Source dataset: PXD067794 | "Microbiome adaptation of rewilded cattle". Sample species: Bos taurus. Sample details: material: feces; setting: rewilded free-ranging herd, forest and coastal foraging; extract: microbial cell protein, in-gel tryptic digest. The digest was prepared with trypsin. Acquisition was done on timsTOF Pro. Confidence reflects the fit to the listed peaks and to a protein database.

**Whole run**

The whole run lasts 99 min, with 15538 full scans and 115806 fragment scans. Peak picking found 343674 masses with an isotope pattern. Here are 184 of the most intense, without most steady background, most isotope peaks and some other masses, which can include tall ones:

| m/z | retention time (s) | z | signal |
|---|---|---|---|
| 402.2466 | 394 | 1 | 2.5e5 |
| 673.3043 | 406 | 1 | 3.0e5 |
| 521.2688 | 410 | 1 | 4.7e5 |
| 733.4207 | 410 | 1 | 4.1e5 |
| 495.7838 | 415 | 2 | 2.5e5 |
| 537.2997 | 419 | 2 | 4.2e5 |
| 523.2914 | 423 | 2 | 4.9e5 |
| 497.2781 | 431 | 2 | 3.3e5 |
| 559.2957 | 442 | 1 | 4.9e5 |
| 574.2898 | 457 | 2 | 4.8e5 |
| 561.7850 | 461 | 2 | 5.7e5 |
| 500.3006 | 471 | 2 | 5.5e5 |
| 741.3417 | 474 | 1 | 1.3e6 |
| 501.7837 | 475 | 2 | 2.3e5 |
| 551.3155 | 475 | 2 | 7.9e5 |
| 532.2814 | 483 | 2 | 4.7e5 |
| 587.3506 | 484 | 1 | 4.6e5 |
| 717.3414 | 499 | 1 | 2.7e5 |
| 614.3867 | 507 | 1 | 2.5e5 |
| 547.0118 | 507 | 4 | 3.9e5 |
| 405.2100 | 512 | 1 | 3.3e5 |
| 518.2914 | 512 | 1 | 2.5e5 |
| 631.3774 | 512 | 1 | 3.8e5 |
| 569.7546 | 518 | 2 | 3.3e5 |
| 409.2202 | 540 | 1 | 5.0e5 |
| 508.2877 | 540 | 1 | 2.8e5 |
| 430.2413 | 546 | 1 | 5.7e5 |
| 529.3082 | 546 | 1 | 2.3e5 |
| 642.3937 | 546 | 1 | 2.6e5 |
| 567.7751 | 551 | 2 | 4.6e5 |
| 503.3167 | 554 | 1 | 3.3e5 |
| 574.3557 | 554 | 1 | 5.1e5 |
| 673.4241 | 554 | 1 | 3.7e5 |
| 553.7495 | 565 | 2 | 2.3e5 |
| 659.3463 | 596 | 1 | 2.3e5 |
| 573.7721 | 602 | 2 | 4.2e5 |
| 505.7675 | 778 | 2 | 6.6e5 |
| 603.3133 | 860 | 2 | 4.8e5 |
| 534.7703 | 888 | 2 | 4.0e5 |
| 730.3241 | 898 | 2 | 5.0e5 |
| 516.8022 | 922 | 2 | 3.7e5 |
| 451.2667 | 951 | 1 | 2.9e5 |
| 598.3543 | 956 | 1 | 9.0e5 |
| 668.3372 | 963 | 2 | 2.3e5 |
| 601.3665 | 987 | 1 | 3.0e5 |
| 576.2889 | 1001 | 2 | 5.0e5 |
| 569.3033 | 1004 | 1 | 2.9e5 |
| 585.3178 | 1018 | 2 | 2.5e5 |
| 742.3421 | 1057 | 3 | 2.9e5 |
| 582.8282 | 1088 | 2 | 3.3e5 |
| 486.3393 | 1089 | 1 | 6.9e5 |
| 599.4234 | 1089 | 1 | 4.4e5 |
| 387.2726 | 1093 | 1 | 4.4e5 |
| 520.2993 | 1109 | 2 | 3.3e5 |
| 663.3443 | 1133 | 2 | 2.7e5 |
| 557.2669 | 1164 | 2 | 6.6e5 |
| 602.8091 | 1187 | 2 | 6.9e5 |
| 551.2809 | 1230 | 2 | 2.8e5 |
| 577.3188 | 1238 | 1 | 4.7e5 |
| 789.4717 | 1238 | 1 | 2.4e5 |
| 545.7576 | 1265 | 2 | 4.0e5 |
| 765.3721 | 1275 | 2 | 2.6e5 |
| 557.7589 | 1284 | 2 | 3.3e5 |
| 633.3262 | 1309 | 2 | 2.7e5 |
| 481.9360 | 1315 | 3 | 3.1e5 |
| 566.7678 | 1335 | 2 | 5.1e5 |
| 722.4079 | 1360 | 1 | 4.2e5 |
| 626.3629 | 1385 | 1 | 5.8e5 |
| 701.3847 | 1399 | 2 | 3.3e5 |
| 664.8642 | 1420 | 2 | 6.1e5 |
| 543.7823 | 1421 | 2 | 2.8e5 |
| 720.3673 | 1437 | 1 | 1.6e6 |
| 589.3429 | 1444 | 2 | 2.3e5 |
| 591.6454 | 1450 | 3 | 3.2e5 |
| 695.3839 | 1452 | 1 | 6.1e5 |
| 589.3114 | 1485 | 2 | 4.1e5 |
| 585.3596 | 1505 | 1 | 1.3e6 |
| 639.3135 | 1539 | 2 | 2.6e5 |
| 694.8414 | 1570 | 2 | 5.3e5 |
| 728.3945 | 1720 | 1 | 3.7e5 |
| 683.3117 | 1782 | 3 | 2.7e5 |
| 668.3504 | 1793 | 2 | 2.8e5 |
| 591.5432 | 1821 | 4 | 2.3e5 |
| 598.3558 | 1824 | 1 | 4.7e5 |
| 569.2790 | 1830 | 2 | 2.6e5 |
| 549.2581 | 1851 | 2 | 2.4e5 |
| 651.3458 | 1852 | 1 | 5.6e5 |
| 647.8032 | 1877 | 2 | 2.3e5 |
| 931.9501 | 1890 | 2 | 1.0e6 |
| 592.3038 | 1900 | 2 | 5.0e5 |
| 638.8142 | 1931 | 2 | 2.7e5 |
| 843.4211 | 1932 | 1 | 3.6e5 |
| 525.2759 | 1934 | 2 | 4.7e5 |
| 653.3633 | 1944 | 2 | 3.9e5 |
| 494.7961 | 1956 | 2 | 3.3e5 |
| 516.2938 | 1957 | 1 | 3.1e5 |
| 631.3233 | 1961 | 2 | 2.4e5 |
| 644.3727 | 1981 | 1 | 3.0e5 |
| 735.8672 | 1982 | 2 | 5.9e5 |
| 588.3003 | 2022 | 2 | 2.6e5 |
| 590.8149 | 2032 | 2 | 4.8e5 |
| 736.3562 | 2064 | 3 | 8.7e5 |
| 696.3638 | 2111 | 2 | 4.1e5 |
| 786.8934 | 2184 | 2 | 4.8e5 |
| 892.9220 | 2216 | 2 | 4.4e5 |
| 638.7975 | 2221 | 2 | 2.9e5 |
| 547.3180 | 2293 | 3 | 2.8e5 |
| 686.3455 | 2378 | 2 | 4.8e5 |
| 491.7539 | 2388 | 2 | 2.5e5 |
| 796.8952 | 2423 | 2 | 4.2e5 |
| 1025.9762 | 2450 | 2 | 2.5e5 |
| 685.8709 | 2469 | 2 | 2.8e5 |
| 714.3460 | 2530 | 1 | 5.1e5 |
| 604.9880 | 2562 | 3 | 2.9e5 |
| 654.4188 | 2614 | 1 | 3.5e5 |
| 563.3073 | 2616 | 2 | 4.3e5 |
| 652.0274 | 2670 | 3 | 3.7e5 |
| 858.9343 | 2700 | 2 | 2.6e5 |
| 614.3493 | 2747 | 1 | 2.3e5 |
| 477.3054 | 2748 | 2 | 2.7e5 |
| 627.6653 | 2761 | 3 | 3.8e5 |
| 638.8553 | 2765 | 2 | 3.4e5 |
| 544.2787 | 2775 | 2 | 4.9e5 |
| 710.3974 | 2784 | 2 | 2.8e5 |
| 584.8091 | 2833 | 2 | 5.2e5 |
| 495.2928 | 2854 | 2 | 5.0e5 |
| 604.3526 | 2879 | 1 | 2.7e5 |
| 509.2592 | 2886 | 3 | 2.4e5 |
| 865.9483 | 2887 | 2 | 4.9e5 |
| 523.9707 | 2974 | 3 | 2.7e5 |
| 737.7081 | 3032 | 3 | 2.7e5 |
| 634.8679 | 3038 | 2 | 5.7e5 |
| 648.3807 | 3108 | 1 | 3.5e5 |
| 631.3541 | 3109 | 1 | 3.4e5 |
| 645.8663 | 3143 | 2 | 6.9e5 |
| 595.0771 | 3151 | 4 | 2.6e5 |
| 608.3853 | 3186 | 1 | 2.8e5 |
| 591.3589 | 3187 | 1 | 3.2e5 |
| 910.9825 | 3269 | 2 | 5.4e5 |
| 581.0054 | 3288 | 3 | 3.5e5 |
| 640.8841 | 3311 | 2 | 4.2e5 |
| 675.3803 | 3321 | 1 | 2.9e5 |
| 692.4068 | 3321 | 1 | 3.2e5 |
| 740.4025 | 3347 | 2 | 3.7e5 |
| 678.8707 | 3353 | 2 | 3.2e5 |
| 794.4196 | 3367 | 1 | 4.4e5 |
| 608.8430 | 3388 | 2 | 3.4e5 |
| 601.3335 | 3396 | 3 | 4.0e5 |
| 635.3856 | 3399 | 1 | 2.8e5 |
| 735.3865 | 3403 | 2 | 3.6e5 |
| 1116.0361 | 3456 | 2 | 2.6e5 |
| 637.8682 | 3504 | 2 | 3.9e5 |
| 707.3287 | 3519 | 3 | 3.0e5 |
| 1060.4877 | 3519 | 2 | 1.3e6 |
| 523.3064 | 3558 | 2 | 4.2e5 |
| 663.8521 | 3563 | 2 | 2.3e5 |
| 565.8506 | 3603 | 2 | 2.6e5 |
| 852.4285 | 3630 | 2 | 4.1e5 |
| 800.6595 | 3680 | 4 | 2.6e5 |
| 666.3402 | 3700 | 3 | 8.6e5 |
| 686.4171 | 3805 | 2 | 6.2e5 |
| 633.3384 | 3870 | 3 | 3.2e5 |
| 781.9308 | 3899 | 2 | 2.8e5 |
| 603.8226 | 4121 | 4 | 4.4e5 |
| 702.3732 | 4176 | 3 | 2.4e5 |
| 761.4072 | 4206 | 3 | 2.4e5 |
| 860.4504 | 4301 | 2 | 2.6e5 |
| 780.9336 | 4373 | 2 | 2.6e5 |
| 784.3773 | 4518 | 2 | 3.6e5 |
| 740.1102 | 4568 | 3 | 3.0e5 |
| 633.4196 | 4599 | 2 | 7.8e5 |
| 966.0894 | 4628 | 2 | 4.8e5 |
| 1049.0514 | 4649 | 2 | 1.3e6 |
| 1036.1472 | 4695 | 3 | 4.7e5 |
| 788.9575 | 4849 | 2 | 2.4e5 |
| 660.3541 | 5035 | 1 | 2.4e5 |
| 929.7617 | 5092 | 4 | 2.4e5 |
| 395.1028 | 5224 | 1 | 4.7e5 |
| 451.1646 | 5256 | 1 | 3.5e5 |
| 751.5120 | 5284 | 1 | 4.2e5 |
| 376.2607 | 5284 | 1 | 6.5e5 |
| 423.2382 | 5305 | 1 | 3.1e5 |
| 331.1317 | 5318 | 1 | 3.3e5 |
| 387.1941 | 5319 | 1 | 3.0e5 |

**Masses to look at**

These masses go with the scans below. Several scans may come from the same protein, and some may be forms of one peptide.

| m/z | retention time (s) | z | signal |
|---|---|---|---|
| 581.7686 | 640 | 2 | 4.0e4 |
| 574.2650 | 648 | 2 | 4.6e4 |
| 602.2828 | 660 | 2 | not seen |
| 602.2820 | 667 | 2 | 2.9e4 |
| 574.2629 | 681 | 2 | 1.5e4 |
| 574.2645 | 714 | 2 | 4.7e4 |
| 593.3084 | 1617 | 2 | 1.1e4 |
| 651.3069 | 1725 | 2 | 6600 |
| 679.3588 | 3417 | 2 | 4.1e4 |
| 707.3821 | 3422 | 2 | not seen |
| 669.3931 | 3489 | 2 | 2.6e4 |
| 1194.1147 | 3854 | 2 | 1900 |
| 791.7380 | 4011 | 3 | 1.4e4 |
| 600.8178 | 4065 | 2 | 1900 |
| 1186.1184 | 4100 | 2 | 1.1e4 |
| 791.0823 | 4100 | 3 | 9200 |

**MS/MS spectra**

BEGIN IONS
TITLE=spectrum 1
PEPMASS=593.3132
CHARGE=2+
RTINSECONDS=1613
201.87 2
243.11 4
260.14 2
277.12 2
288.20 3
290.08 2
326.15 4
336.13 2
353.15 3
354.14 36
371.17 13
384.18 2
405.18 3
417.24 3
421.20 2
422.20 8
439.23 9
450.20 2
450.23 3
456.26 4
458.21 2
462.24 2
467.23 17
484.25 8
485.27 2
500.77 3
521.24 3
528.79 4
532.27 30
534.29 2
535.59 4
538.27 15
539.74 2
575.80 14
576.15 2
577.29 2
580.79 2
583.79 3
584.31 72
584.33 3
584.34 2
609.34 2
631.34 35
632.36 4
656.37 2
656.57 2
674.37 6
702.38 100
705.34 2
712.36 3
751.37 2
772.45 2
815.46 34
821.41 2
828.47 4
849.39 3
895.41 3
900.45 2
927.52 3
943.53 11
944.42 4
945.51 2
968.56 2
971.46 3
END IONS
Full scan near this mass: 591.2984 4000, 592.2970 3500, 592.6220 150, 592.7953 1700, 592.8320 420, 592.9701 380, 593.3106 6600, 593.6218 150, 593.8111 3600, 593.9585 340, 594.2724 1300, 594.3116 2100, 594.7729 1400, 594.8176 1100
Peptide candidates: {"QNQIAVDEIR": "almost certain, 99%"}
Peak assignments: 243.11 b2, 288.20 y2, 353.15 b3-18, 354.14 b3-17, 371.17 b3, 417.24 y3, 456.26 a4, 467.23 b4-17, 484.25 b4, 532.27 y4, 538.27 b5-17, 584.31 precursor-18(2+), 631.34 y5, 702.38 y6, 751.37 b7-18, 815.46 y7, 943.53 y8

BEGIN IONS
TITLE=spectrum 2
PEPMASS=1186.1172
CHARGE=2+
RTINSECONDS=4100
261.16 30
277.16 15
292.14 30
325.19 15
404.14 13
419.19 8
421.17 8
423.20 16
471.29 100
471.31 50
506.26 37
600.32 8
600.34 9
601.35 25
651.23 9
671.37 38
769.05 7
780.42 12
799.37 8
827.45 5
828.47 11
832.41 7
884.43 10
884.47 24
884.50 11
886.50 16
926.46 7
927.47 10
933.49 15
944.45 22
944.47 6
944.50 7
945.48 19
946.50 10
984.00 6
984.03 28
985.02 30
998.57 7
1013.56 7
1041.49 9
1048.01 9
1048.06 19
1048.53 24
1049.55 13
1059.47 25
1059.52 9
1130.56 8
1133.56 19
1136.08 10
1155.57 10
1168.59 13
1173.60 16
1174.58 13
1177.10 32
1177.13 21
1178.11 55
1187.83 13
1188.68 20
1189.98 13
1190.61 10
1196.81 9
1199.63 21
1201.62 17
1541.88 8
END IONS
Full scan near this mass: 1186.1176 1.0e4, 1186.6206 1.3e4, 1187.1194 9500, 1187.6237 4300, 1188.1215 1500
Peptide candidates: {"LYQTPNNIDIW[Oxidation]IGGVAEPLNK": "about even, 45%"}
Peak assignments: 261.16 y2, 277.16 b2, 471.29 y4, 506.26 b4, 600.32 y11(2+), 600.34 y5, 671.37 y6, 827.45 y8, 884.47 y9, 926.46 b8-18, 927.47 b8-17, 933.49 y17(2+), 944.47 b8, 984.00 y18(2+), 1041.49 b9-18, 1048.06 y19(2+), 1059.52 b9, 1155.57 b10-17, 1177.10 precursor-18(2+), 1199.63 y11

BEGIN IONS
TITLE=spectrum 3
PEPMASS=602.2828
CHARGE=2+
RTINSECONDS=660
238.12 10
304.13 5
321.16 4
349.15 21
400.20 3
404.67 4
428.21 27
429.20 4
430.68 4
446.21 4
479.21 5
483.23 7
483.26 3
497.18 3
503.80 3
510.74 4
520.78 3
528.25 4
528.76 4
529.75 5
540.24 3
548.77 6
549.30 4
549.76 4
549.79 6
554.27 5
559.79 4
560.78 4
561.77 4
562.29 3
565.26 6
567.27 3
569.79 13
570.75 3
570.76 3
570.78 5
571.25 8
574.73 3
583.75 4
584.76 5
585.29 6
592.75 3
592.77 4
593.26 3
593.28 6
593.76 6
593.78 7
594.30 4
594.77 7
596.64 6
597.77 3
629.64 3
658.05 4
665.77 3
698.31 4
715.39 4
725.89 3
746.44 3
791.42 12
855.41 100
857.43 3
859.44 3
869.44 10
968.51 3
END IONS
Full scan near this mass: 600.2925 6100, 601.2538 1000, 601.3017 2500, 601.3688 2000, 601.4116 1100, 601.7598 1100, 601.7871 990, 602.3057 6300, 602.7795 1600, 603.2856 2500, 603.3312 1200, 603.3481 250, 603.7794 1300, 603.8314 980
Peptide candidates: none found

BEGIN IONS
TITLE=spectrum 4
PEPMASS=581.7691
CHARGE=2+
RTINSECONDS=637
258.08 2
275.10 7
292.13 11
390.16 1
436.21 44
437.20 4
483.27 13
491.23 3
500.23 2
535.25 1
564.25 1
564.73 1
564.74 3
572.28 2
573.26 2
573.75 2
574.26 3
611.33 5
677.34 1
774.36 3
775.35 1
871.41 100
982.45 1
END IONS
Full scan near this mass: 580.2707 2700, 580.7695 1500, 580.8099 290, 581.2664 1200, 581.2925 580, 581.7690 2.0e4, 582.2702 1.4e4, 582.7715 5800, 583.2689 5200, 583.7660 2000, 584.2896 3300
Peptide candidates: {"YQPM[Dioxidation]QPNPR": "highly likely, 90%"}
Peak assignments: 275.10 b2-17, 292.13 b2, 436.21 y7(2+), 483.27 y4, 500.23 y8(2+), 573.26 precursor-17(2+), 573.75 precursor-17(2+) isotope, 574.26 precursor-17(2+) 2nd isotope, 611.33 y5, 774.36 y6, 871.41 y7, 982.45 y8-17

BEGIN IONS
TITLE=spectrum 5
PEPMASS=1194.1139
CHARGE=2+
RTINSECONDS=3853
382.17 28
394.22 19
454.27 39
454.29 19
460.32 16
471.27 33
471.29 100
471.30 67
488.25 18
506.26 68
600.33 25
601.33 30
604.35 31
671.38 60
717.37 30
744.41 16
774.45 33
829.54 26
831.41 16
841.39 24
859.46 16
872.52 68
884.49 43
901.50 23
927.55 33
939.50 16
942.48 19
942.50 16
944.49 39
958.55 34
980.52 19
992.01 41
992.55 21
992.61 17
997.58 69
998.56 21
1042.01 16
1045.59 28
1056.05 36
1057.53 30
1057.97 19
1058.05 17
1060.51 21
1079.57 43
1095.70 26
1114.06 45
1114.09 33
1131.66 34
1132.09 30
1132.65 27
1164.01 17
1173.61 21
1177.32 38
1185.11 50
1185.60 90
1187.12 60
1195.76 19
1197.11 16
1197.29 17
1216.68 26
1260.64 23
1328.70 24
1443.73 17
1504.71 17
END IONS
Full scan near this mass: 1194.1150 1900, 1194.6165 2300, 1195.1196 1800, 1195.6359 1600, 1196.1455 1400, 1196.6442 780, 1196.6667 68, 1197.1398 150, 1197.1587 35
Peptide candidates: {"LYQTPNNIDIW[Dioxidation]IGGVAEPLNK": "highly likely, 85%"}
Peak assignments: 454.27 y4-17, 471.29 y4, 488.25 b4-18, 506.26 b4, 600.33 y5, 671.38 y6, 717.37 b6, 831.41 b7, 884.49 y9, 944.49 b8, 980.52 y10-17, 992.01 y18(2+), 997.58 y10, 1056.05 y19(2+), 1185.11 precursor-18(2+), 1185.60 precursor-17(2+), 1328.70 y12, 1443.73 y13

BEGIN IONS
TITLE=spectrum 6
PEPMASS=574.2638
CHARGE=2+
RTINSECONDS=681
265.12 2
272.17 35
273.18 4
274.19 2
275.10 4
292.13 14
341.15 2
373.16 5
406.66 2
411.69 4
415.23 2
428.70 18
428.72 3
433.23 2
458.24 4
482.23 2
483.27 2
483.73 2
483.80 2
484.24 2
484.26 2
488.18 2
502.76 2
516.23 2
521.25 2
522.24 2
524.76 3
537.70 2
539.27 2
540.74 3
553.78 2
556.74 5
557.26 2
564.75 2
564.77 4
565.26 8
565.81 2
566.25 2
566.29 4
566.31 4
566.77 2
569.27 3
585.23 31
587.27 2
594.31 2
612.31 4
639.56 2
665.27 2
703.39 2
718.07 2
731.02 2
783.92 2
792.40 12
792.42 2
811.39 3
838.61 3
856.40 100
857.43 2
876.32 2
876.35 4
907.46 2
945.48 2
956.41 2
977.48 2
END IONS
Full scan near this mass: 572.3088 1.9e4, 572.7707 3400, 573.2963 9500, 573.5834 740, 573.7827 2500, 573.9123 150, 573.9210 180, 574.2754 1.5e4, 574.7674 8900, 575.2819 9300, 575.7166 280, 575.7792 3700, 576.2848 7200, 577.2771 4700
Compared with scan 4, this peptide measures about 15.01 Da lighter. Shared peaks include that scan's b2. Shifted by that mass, divided by the ion's charge: that scan's y7 to 856.40, y7(2+) to 428.70.
Peptide candidates: {"YQPM[Oxidation]QPN[Deamidated]PR": "more likely than not, 75%", "YQPM[Oxidation]Q[Deamidated]PNPR": "less likely, 20%"}
The peaks do not settle the modification site.
Peak assignments for the first candidate: 272.17 y2, 275.10 b2-17, 292.13 b2, 373.16 internal QPM[Oxidation], 428.70 y7(2+), 484.26 y4, 488.18 internal M[Oxidation]QPN[Deamidated], 565.26 precursor-18(2+), 585.23 internal PM[Oxidation]QPN[Deamidated], 612.31 y5, 792.40 y7-64, 856.40 y7, 876.35 b7

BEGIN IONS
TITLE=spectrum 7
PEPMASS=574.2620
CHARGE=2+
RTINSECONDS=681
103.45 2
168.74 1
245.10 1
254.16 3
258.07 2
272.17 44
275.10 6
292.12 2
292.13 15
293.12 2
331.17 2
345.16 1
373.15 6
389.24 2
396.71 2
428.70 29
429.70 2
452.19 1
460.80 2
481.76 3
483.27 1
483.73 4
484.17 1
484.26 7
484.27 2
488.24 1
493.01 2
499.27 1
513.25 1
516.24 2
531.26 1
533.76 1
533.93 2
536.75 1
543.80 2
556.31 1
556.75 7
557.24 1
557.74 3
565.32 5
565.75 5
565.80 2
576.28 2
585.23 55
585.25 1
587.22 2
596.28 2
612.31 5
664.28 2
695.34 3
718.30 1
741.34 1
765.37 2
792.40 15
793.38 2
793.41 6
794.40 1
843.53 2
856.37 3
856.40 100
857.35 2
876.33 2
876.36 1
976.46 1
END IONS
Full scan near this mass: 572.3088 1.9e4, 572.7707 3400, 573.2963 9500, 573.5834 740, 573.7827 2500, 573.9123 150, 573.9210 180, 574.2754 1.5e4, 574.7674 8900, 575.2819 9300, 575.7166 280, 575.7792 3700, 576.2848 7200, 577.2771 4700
Relative to scan 4, this peptide measures about 15.01 Da lighter. Recurring here: scan 4's b2. Shifted by that mass, divided by the ion's charge: scan 4's y7 to 856.40, y7(2+) to 428.70.
Peptide candidates: {"YQPM[Oxidation]QPN[Deamidated]PR": "highly likely, 90%"}
Peak assignments: 245.10 internal PM[Oxidation], 254.16 y2-18, 272.17 y2, 275.10 b2-17, 292.13 b2, 396.71 y7-64(2+), 428.70 y7(2+), 484.26 y4, 565.75 precursor-17(2+), 612.31 y5, 664.28 b5, 856.40 y7, 876.36 b7

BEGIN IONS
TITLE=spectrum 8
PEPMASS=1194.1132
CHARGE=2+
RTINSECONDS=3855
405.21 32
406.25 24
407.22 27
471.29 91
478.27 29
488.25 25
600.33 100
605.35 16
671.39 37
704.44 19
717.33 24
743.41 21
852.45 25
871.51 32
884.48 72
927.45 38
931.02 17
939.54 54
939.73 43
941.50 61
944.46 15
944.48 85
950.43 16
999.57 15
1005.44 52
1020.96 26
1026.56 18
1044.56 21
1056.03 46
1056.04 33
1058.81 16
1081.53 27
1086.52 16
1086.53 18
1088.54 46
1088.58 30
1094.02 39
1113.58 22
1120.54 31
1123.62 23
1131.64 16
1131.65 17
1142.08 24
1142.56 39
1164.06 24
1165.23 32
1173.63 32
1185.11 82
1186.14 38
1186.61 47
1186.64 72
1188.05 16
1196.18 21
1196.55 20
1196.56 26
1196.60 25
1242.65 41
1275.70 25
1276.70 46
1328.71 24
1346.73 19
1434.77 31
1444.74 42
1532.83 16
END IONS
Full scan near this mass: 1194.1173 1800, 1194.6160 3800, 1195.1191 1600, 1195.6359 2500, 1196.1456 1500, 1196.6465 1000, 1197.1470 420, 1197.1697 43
Peptide candidates: {"LYQTPNNIDIW[Dioxidation]IGGVAEPLNK": "about even, 40%"}
Peak assignments: 405.21 b3, 471.29 y4, 488.25 b4-18, 600.33 y5, 884.48 y9, 927.45 b8-17, 941.50 y17(2+), 944.48 b8, 1056.04 y19(2+), 1185.11 precursor-18(2+), 1328.71 y12

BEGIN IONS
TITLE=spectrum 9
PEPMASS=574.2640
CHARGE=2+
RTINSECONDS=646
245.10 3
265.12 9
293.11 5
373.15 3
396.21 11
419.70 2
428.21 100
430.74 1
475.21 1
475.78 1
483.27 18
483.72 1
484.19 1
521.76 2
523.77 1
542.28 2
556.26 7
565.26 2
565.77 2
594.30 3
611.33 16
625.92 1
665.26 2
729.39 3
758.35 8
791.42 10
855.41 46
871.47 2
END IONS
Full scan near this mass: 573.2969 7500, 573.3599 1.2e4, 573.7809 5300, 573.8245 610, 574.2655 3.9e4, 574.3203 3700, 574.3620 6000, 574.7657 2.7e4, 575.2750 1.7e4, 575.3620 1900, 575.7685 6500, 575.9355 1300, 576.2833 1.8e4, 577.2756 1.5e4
Peptide candidates: {"YQ[Deamidated]PM[Oxidation]QPNPR": "almost certain, 98%"}
Peak assignments: 265.12 a2, 293.11 b2, 373.15 internal PM[Oxidation]Q, 396.21 y7-64(2+), 419.70 y7-17(2+), 428.21 y7(2+), 483.27 y4, 565.26 precursor-18(2+), 594.30 y5-17, 611.33 y5, 665.26 b5, 791.42 y7-64, 855.41 y7

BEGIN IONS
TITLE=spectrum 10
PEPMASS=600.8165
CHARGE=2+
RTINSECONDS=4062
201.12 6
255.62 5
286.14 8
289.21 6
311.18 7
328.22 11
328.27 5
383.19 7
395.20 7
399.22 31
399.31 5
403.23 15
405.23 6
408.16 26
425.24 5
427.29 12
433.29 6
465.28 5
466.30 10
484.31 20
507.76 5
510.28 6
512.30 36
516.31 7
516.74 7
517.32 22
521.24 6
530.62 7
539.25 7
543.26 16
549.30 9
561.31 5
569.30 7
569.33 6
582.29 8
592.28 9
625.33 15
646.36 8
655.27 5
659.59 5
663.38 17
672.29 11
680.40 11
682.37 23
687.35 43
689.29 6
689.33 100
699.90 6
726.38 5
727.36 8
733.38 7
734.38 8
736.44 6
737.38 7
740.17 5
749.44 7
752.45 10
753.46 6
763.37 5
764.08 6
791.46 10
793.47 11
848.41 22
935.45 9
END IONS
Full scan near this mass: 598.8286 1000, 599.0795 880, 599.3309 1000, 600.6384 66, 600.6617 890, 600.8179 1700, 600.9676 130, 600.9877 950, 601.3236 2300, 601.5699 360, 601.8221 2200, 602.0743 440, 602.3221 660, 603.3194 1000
Peptide candidates: {"IGLDLPALNM[Oxidation]Q": "almost certain, 99%"}
Peak assignments: 286.14 internal GLD, 399.22 b4, 408.16 y3, 484.31 a5, 512.30 b5, 521.24 y4, 543.26 internal PALNM[Oxidation], 592.28 y5, 625.33 y6-64, 672.29 y6-17, 680.40 b7, 689.33 y6, 793.47 b8

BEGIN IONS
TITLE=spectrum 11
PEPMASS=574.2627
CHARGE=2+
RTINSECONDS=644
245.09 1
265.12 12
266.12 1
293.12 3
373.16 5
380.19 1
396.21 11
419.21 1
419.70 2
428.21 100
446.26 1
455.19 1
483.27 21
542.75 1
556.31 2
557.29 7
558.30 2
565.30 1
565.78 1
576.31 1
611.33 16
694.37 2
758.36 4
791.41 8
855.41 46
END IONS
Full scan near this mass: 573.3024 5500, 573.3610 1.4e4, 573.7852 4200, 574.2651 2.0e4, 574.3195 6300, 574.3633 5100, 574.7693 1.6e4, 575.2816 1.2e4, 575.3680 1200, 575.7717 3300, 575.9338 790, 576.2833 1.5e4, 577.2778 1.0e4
Same precursor as scan 9 and at about the same time. The peaks in common include that scan's b2, y4, y5, y7 and y7(2+).
Peptide candidates: {"YQ[Deamidated]PM[Oxidation]QPNPR": "almost certain, 98%"}
Peak assignments: 245.09 internal PM[Oxidation], 265.12 a2, 293.12 b2, 373.16 internal PM[Oxidation]Q, 396.21 y7-64(2+), 419.70 y7-17(2+), 428.21 y7(2+), 483.27 y4, 611.33 y5, 694.37 y6-64, 758.36 y6, 791.41 y7-64, 855.41 y7

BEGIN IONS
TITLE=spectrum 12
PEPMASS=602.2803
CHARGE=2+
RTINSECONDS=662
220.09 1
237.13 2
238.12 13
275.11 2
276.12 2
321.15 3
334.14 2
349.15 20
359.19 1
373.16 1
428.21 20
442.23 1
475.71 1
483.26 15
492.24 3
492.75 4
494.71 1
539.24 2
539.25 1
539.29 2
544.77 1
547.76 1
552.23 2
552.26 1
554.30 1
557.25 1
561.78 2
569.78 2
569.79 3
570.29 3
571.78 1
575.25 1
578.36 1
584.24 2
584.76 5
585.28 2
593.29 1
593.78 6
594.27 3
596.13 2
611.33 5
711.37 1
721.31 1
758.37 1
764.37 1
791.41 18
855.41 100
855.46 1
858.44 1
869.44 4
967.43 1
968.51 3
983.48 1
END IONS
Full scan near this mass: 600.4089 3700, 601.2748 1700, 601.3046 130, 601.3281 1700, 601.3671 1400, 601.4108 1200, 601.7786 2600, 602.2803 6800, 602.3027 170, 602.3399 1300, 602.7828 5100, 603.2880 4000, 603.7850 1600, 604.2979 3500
Against scan 9, this peptide measures about 56.03 Da heavier. The peaks in common include that scan's y5, y7 and y7(2+). Shifted by that mass: scan 9's b2 to 349.15, b5 to 721.31.
Peptide candidates: {"[Carbamidomethyl]-YQPM[Oxidation]QPNPR": "highly likely, 85%"}
Peak assignments: 321.15 a2, 349.15 b2, 373.16 internal QPM[Oxidation], 428.21 y7(2+), 492.24 y8(2+), 492.75 y8(2+) isotope, 570.29 precursor-64(2+), 593.29 precursor-18(2+), 593.78 precursor-17(2+), 611.33 y5, 721.31 b5, 758.37 y6, 855.41 y7, 983.48 y8

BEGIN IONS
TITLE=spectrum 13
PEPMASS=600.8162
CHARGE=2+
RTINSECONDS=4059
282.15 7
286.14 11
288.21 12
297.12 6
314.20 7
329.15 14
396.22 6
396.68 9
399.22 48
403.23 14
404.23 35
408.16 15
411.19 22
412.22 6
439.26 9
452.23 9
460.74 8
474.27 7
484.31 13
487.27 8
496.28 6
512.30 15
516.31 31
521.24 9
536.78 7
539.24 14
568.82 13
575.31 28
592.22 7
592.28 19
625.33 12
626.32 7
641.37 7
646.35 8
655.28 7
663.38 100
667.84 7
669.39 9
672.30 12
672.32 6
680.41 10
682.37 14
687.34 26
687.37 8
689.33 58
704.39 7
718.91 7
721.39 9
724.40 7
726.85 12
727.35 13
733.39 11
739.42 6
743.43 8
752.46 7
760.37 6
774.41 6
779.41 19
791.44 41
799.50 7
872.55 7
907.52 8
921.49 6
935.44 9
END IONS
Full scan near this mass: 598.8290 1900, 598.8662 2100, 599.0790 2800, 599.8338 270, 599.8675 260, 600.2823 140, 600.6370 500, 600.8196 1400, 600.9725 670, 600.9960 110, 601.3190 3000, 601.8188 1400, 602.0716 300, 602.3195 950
The same precursor as scan 10 and at about the same time. The peaks in common include scan 10's b4, b5, b7, y3, y4, y5 and y6.
Peptide candidates: {"IGLDLPALNM[Oxidation]Q": "almost certain, 99%"}
Peak assignments: 286.14 internal GLD, 396.22 internal PALN, 399.22 b4, 408.16 y3, 484.31 a5, 512.30 b5, 521.24 y4, 568.82 precursor-64(2+), 592.28 y5, 625.33 y6-64, 672.30 y6-17, 680.41 b7, 689.33 y6, 907.52 b9

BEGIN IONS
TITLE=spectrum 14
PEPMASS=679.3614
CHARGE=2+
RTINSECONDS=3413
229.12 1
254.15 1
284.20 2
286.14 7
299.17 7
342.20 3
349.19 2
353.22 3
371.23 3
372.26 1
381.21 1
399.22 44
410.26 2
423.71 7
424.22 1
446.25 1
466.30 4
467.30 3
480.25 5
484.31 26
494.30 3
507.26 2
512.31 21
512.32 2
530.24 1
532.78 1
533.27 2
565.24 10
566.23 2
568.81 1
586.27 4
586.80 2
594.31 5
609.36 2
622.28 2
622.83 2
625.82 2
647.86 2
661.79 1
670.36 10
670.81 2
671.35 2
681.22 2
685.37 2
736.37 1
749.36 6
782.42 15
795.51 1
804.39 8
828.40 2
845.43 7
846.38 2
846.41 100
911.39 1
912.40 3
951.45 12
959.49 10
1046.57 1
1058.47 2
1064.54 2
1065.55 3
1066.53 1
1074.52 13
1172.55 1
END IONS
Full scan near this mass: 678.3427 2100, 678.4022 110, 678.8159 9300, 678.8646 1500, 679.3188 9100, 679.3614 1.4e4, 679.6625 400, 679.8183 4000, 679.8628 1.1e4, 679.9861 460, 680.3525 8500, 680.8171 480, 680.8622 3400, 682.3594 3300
Relative to scan 10, this peptide measures about 157.09 Da heavier. Shared peaks include that scan's b4 and b5. Shifted by that mass: scan 10's y3 to 565.24 (y4 here), y5 to 749.36 (y6 here), y6 to 846.41 (y7 here).
Peptide candidates: {"IGLDLPALNM[Oxidation]Q[Deamidated]R": "about even, 60%", "IGLDLPALN[Deamidated]M[Oxidation]QR": "about even, 40%"}
The peaks do not settle the modification site.
Peak assignments for the first candidate: 229.12 internal LD, 284.20 b3, 286.14 internal GLD, 299.17 internal ALN, 342.20 internal LDL, 371.23 a4, 381.21 b4-18, 399.22 b4, 423.71 y7(2+), 480.25 y8(2+), 484.31 a5, 494.30 b5-18, 512.31 b5, 565.24 y4, 594.31 y10(2+), 609.36 b6, 622.83 y11(2+), 670.36 precursor-18(2+), 685.37 y6-64, 749.36 y6, 782.42 y7-64, 846.41 y7, 959.49 y8, 1074.52 y9

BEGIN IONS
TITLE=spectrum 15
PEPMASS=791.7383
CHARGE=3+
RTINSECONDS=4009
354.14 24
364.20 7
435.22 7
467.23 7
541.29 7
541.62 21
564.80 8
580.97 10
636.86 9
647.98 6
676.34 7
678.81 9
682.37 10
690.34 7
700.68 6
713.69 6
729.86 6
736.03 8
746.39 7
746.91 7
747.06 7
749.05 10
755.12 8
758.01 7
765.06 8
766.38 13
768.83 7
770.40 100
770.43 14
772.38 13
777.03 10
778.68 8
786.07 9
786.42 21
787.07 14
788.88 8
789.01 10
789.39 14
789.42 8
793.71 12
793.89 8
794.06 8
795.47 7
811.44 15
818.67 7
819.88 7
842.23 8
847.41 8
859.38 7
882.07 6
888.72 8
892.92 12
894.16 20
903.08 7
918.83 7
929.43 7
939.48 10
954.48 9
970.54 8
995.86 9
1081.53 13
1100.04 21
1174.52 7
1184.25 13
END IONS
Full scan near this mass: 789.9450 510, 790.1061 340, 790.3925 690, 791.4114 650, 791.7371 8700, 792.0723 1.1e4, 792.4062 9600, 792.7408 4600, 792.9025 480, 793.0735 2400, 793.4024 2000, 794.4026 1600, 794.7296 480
Peptide candidates: {"[Gln->pyro-Glu]-QNQIAVDEIRERLFEQVM[Oxidation]R": "more likely than not, 75%"}
Peak assignments: 354.14 b3, 467.23 b4, 746.91 y11(2+), 770.40 precursor-64(3+), 786.07 precursor-17(3+), 811.44 y12(2+), 1100.04 b18(2+)

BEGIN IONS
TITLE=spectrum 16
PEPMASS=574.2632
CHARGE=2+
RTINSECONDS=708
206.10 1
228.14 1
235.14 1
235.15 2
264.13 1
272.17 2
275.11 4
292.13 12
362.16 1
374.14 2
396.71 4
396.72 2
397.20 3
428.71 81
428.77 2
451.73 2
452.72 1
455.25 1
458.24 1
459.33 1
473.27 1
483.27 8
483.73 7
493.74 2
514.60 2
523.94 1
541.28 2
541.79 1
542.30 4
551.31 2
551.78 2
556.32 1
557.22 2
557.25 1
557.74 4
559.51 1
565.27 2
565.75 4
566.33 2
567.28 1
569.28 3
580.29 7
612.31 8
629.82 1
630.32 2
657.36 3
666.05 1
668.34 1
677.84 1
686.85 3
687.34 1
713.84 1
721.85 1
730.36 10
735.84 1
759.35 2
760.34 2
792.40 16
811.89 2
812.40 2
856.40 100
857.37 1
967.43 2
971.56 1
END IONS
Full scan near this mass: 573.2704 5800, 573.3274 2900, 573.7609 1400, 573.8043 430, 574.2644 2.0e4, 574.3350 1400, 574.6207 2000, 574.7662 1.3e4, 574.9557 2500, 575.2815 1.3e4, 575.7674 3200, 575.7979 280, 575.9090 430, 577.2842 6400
Same precursor as scan 7 and at about the same time. A modification may sit on another residue here, which would move the fragments between the two sites. Shared peaks include that scan's b2, y2, y5, y7 and y7(2+).
Peptide candidates: {"YQPM[Oxidation]Q[Deamidated]PNPR": "almost certain, 98%"}
Peak assignments: 264.13 a2, 272.17 y2, 275.11 b2-17, 292.13 b2, 374.14 internal PM[Oxidation]Q[Deamidated], 396.71 y7-64(2+), 428.71 y7(2+), 483.27 y4, 565.27 precursor-18(2+), 565.75 precursor-17(2+), 612.31 y5, 759.35 y6, 792.40 y7-64, 856.40 y7, 967.43 y8-17

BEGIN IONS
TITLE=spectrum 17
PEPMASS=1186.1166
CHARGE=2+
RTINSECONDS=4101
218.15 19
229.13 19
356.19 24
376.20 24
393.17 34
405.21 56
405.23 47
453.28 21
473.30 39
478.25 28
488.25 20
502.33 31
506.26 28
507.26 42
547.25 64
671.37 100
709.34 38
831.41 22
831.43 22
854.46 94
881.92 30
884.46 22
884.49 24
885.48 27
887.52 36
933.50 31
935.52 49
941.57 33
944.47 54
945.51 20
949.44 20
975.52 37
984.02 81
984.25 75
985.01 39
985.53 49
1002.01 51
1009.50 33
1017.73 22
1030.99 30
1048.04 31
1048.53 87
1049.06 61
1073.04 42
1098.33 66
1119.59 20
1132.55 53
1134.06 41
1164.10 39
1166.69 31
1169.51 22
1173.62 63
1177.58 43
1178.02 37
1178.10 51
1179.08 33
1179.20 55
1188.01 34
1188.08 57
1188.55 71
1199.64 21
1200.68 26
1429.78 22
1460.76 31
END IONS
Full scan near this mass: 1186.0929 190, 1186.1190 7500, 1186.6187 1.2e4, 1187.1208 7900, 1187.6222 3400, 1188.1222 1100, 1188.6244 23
Peptide candidates: {"LYQTPNNIDIW[Oxidation]IGGVAEPLNK": "about even, 40%"}
Peak assignments: 393.17 internal YQT, 405.21 b3, 488.25 b4-18, 506.26 b4, 671.37 y6, 831.41 b7, 884.49 y9, 933.50 y17(2+), 944.47 b8, 975.52 y18-17(2+), 984.02 y18(2+), 1048.04 y19(2+), 1177.58 precursor-17(2+), 1199.64 y11

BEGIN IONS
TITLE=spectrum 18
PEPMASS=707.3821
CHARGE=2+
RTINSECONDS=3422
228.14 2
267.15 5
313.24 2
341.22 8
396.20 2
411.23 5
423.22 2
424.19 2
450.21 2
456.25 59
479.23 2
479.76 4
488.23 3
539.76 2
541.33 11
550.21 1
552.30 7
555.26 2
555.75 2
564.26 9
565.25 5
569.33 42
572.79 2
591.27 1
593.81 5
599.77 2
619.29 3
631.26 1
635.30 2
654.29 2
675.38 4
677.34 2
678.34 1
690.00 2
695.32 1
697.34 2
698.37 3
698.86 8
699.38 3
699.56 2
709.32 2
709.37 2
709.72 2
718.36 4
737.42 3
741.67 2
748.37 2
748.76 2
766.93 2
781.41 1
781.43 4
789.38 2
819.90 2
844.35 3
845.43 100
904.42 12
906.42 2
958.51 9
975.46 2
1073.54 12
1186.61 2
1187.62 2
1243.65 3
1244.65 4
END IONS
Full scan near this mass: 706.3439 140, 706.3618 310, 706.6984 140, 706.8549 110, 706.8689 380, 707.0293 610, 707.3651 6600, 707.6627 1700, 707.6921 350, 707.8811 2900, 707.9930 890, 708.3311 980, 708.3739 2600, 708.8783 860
Peptide candidates: {"[Carbamidomethyl]-IGLDLPALNM[Oxidation]QR": "highly likely, 90%"}
Peak assignments: 228.14 b2, 341.22 b3, 423.22 y7(2+), 450.21 y3, 456.25 b4, 479.76 y8(2+), 541.33 a5, 564.26 y4, 569.33 b5, 593.81 y10(2+), 675.38 precursor-64(2+), 677.34 y5, 698.37 precursor-18(2+), 698.86 precursor-17(2+), 737.42 b7, 748.37 y6, 781.43 y7-64, 845.43 y7, 958.51 y8, 1073.54 y9, 1186.61 y10, 1243.65 y11

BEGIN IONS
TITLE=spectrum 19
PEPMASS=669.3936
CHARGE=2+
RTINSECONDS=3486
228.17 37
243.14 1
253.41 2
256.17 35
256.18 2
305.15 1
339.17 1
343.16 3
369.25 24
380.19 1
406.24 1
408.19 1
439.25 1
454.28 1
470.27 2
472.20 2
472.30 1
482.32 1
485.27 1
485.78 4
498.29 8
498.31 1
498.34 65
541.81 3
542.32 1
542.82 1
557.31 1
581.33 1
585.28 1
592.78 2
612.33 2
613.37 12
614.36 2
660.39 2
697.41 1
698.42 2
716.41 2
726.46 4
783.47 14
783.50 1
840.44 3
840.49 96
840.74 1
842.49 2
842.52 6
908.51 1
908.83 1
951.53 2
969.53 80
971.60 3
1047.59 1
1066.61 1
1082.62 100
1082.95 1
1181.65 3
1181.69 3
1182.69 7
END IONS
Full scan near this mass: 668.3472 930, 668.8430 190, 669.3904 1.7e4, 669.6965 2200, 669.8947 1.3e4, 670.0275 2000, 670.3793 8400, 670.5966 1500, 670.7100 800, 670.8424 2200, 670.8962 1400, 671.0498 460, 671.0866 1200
Peptide candidates: {"[Carbamidomethyl]-VVLEGGIDPILR": "highly likely, 85%"}
Peak assignments: 228.17 a2, 243.14 internal LE, 256.17 b2, 343.16 internal GGID, 369.25 b3, 439.25 internal IDPI, 485.27 y9(2+), 498.29 b4, 498.34 y4, 541.81 y10(2+), 612.33 b6, 613.37 y5, 660.39 precursor-18(2+), 726.46 y6, 783.47 y7, 840.44 b8, 840.49 y8, 951.53 y9-18, 969.53 y9, 1082.62 y10, 1181.69 y11

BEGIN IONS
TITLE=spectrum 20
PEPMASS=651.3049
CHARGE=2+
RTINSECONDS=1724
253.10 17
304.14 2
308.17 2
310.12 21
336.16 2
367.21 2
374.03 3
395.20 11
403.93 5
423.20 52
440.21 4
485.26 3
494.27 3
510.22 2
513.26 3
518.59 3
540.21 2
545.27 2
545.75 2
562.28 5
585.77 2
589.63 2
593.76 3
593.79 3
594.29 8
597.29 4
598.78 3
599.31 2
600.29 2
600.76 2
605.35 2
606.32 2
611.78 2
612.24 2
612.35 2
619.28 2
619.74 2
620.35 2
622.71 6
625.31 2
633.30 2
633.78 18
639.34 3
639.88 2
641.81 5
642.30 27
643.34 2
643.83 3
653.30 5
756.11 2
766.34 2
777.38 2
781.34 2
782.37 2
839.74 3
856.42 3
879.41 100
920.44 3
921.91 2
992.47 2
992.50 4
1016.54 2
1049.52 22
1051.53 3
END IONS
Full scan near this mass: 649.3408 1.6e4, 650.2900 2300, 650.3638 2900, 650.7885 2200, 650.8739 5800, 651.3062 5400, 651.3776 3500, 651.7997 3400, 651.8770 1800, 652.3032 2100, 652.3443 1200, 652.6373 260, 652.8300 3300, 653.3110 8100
Peptide candidates: {"DHGLPGYNAW[Oxidation]R": "more likely than not, 70%"}
Peak assignments: 253.10 b2, 308.17 internal HGL, 310.12 b3, 395.20 a4, 423.20 b4, 440.21 y7(2+), 562.28 y4, 593.79 y10(2+), 642.30 precursor-18(2+), 782.37 y6, 879.41 y7, 992.50 y8, 1049.52 y9

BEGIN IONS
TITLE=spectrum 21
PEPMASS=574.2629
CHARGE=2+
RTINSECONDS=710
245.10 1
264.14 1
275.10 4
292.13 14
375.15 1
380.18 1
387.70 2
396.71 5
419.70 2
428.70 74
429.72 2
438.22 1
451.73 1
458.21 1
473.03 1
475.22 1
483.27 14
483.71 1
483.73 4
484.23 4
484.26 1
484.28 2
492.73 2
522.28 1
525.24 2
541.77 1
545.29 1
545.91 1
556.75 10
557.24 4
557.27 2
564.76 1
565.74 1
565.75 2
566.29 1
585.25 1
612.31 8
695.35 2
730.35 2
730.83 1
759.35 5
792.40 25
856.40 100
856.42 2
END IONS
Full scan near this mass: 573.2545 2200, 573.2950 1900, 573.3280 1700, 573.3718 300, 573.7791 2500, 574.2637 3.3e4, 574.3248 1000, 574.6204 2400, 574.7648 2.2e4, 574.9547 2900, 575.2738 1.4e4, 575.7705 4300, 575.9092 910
The same precursor as scan 16 and at about the same time. The peaks in common include scan 16's b2, y4, y5, y6, y7 and y7(2+).
Peptide candidates: {"YQPM[Oxidation]Q[Deamidated]PNPR": "almost certain, 99%"}
Peak assignments: 264.14 a2, 275.10 b2-17, 292.13 b2, 380.18 y6(2+), 396.71 y7-64(2+), 428.70 y7(2+), 483.27 y4, 484.23 y8-17(2+), 492.73 y8(2+), 565.75 precursor-17(2+), 612.31 y5, 695.35 y6-64, 759.35 y6, 792.40 y7-64, 856.40 y7

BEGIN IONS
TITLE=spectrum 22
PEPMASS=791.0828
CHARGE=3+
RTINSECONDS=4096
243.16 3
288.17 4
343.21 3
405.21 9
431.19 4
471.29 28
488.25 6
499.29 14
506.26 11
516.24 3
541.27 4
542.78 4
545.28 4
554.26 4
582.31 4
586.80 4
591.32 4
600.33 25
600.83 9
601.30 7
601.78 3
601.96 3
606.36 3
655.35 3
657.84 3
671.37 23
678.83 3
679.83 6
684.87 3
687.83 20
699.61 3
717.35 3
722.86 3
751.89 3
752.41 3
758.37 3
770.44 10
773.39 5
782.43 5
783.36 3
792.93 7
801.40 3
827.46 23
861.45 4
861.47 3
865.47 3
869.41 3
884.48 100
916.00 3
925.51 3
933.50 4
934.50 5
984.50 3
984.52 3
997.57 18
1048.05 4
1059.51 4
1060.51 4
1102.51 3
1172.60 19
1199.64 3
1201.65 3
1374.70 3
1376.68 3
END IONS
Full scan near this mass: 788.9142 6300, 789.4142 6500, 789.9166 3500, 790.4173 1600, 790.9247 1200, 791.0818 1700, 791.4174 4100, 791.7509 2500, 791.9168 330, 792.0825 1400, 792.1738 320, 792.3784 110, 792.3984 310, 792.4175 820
Against scan 5, this peptide measures about 15.99 Da lighter. The peaks in common include that scan's b4, b6, y4, y5, y6, y9 and y10. Moved by the same mass, divided by the ion's charge: scan 5's y19(2+) to 1048.05.
Peptide candidates: {"LYQTPNNIDIW[Oxidation]IGGVAEPLNK": "highly likely, 90%"}
Peak assignments: 405.21 b3, 431.19 internal DIW[Oxidation], 471.29 y4, 488.25 b4-18, 499.29 y10(2+), 506.26 b4, 591.32 y11-18(2+), 600.33 y5, 671.37 y6, 717.35 b6, 770.44 y7, 827.46 y8, 884.48 y9, 933.50 y17(2+), 997.57 y10, 1048.05 y19(2+), 1059.51 b9, 1060.51 b9 isotope, 1172.60 b10, 1199.64 y11

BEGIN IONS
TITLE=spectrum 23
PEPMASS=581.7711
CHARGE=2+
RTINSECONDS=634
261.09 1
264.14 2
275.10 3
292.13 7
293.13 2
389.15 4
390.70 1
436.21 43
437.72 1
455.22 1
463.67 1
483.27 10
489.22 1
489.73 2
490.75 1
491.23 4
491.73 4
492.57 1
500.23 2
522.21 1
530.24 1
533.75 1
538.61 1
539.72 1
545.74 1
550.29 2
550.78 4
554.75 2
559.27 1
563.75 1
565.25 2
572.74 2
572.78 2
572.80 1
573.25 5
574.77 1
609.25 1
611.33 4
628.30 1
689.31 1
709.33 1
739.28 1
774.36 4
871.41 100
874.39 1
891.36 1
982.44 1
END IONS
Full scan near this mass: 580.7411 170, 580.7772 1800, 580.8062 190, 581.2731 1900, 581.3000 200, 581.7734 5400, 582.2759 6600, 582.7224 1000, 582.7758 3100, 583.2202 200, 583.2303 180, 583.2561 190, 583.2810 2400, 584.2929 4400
Same precursor as scan 4 and at about the same time. The peaks in common include that scan's y4, y5, y6, y7, y7(2+) and y8(2+).
Peptide candidates: {"YQPM[Dioxidation]QPNPR": "highly likely, 90%"}
Peak assignments: 264.14 a2, 275.10 b2-17, 436.21 y7(2+), 483.27 y4, 500.23 y8(2+), 573.25 precursor-17(2+), 611.33 y5, 774.36 y6, 871.41 y7, 891.36 b7, 982.44 y8-17

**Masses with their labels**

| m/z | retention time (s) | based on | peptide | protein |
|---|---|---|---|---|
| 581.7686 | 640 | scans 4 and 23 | YQPM[Dioxidation]QPNPR | MPO |
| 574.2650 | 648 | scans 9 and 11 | YQ[Deamidated]PM[Oxidation]QPNPR | MPO |
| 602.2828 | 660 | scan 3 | unassigned | - |
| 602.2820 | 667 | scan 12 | [Carbamidomethyl]-YQPM[Oxidation]QPNPR | MPO |
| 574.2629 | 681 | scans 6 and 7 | YQPM[Oxidation]QPN[Deamidated]PR | MPO |
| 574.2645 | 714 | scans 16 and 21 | YQPM[Oxidation]Q[Deamidated]PNPR | MPO |
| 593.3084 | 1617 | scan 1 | QNQIAVDEIR | MPO |
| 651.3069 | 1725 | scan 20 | DHGLPGYNAW[Oxidation]R (uncertain) | MPO, if the peptide is right |
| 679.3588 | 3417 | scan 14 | IGLDLPALNM[Oxidation]Q[Deamidated]R (site uncertain) | MPO |
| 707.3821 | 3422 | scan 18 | [Carbamidomethyl]-IGLDLPALNM[Oxidation]QR | MPO |
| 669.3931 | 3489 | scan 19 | [Carbamidomethyl]-VVLEGGIDPILR | MPO |
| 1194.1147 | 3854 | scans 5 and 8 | LYQTPNNIDIW[Dioxidation]IGGVAEPLNK | MPO |
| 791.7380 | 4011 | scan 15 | [Gln->pyro-Glu]-QNQIAVDEIRERLFEQVM[Oxidation]R (uncertain) | MPO, if the peptide is right |
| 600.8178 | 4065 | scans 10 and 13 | IGLDLPALNM[Oxidation]Q | MPO |
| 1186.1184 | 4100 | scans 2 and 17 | LYQTPNNIDIW[Oxidation]IGGVAEPLNK (only a guess) | MPO, if the peptide is right |
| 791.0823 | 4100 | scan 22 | LYQTPNNIDIW[Oxidation]IGGVAEPLNK | MPO |

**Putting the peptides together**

- Scans 1, 4, 5, 6, 7, 9, 10, 11, 12, 13, 14, 16, 18, 19, 21, 22 and 23: 6 peptides of Myeloperoxidase (MPO, A6QPT4). These scans cover residues 490-498, 511-522, 534-543, 553-564 and 607-627 of its 719 residues. Scans 2, 8, 15, 17 and 20 may belong here too.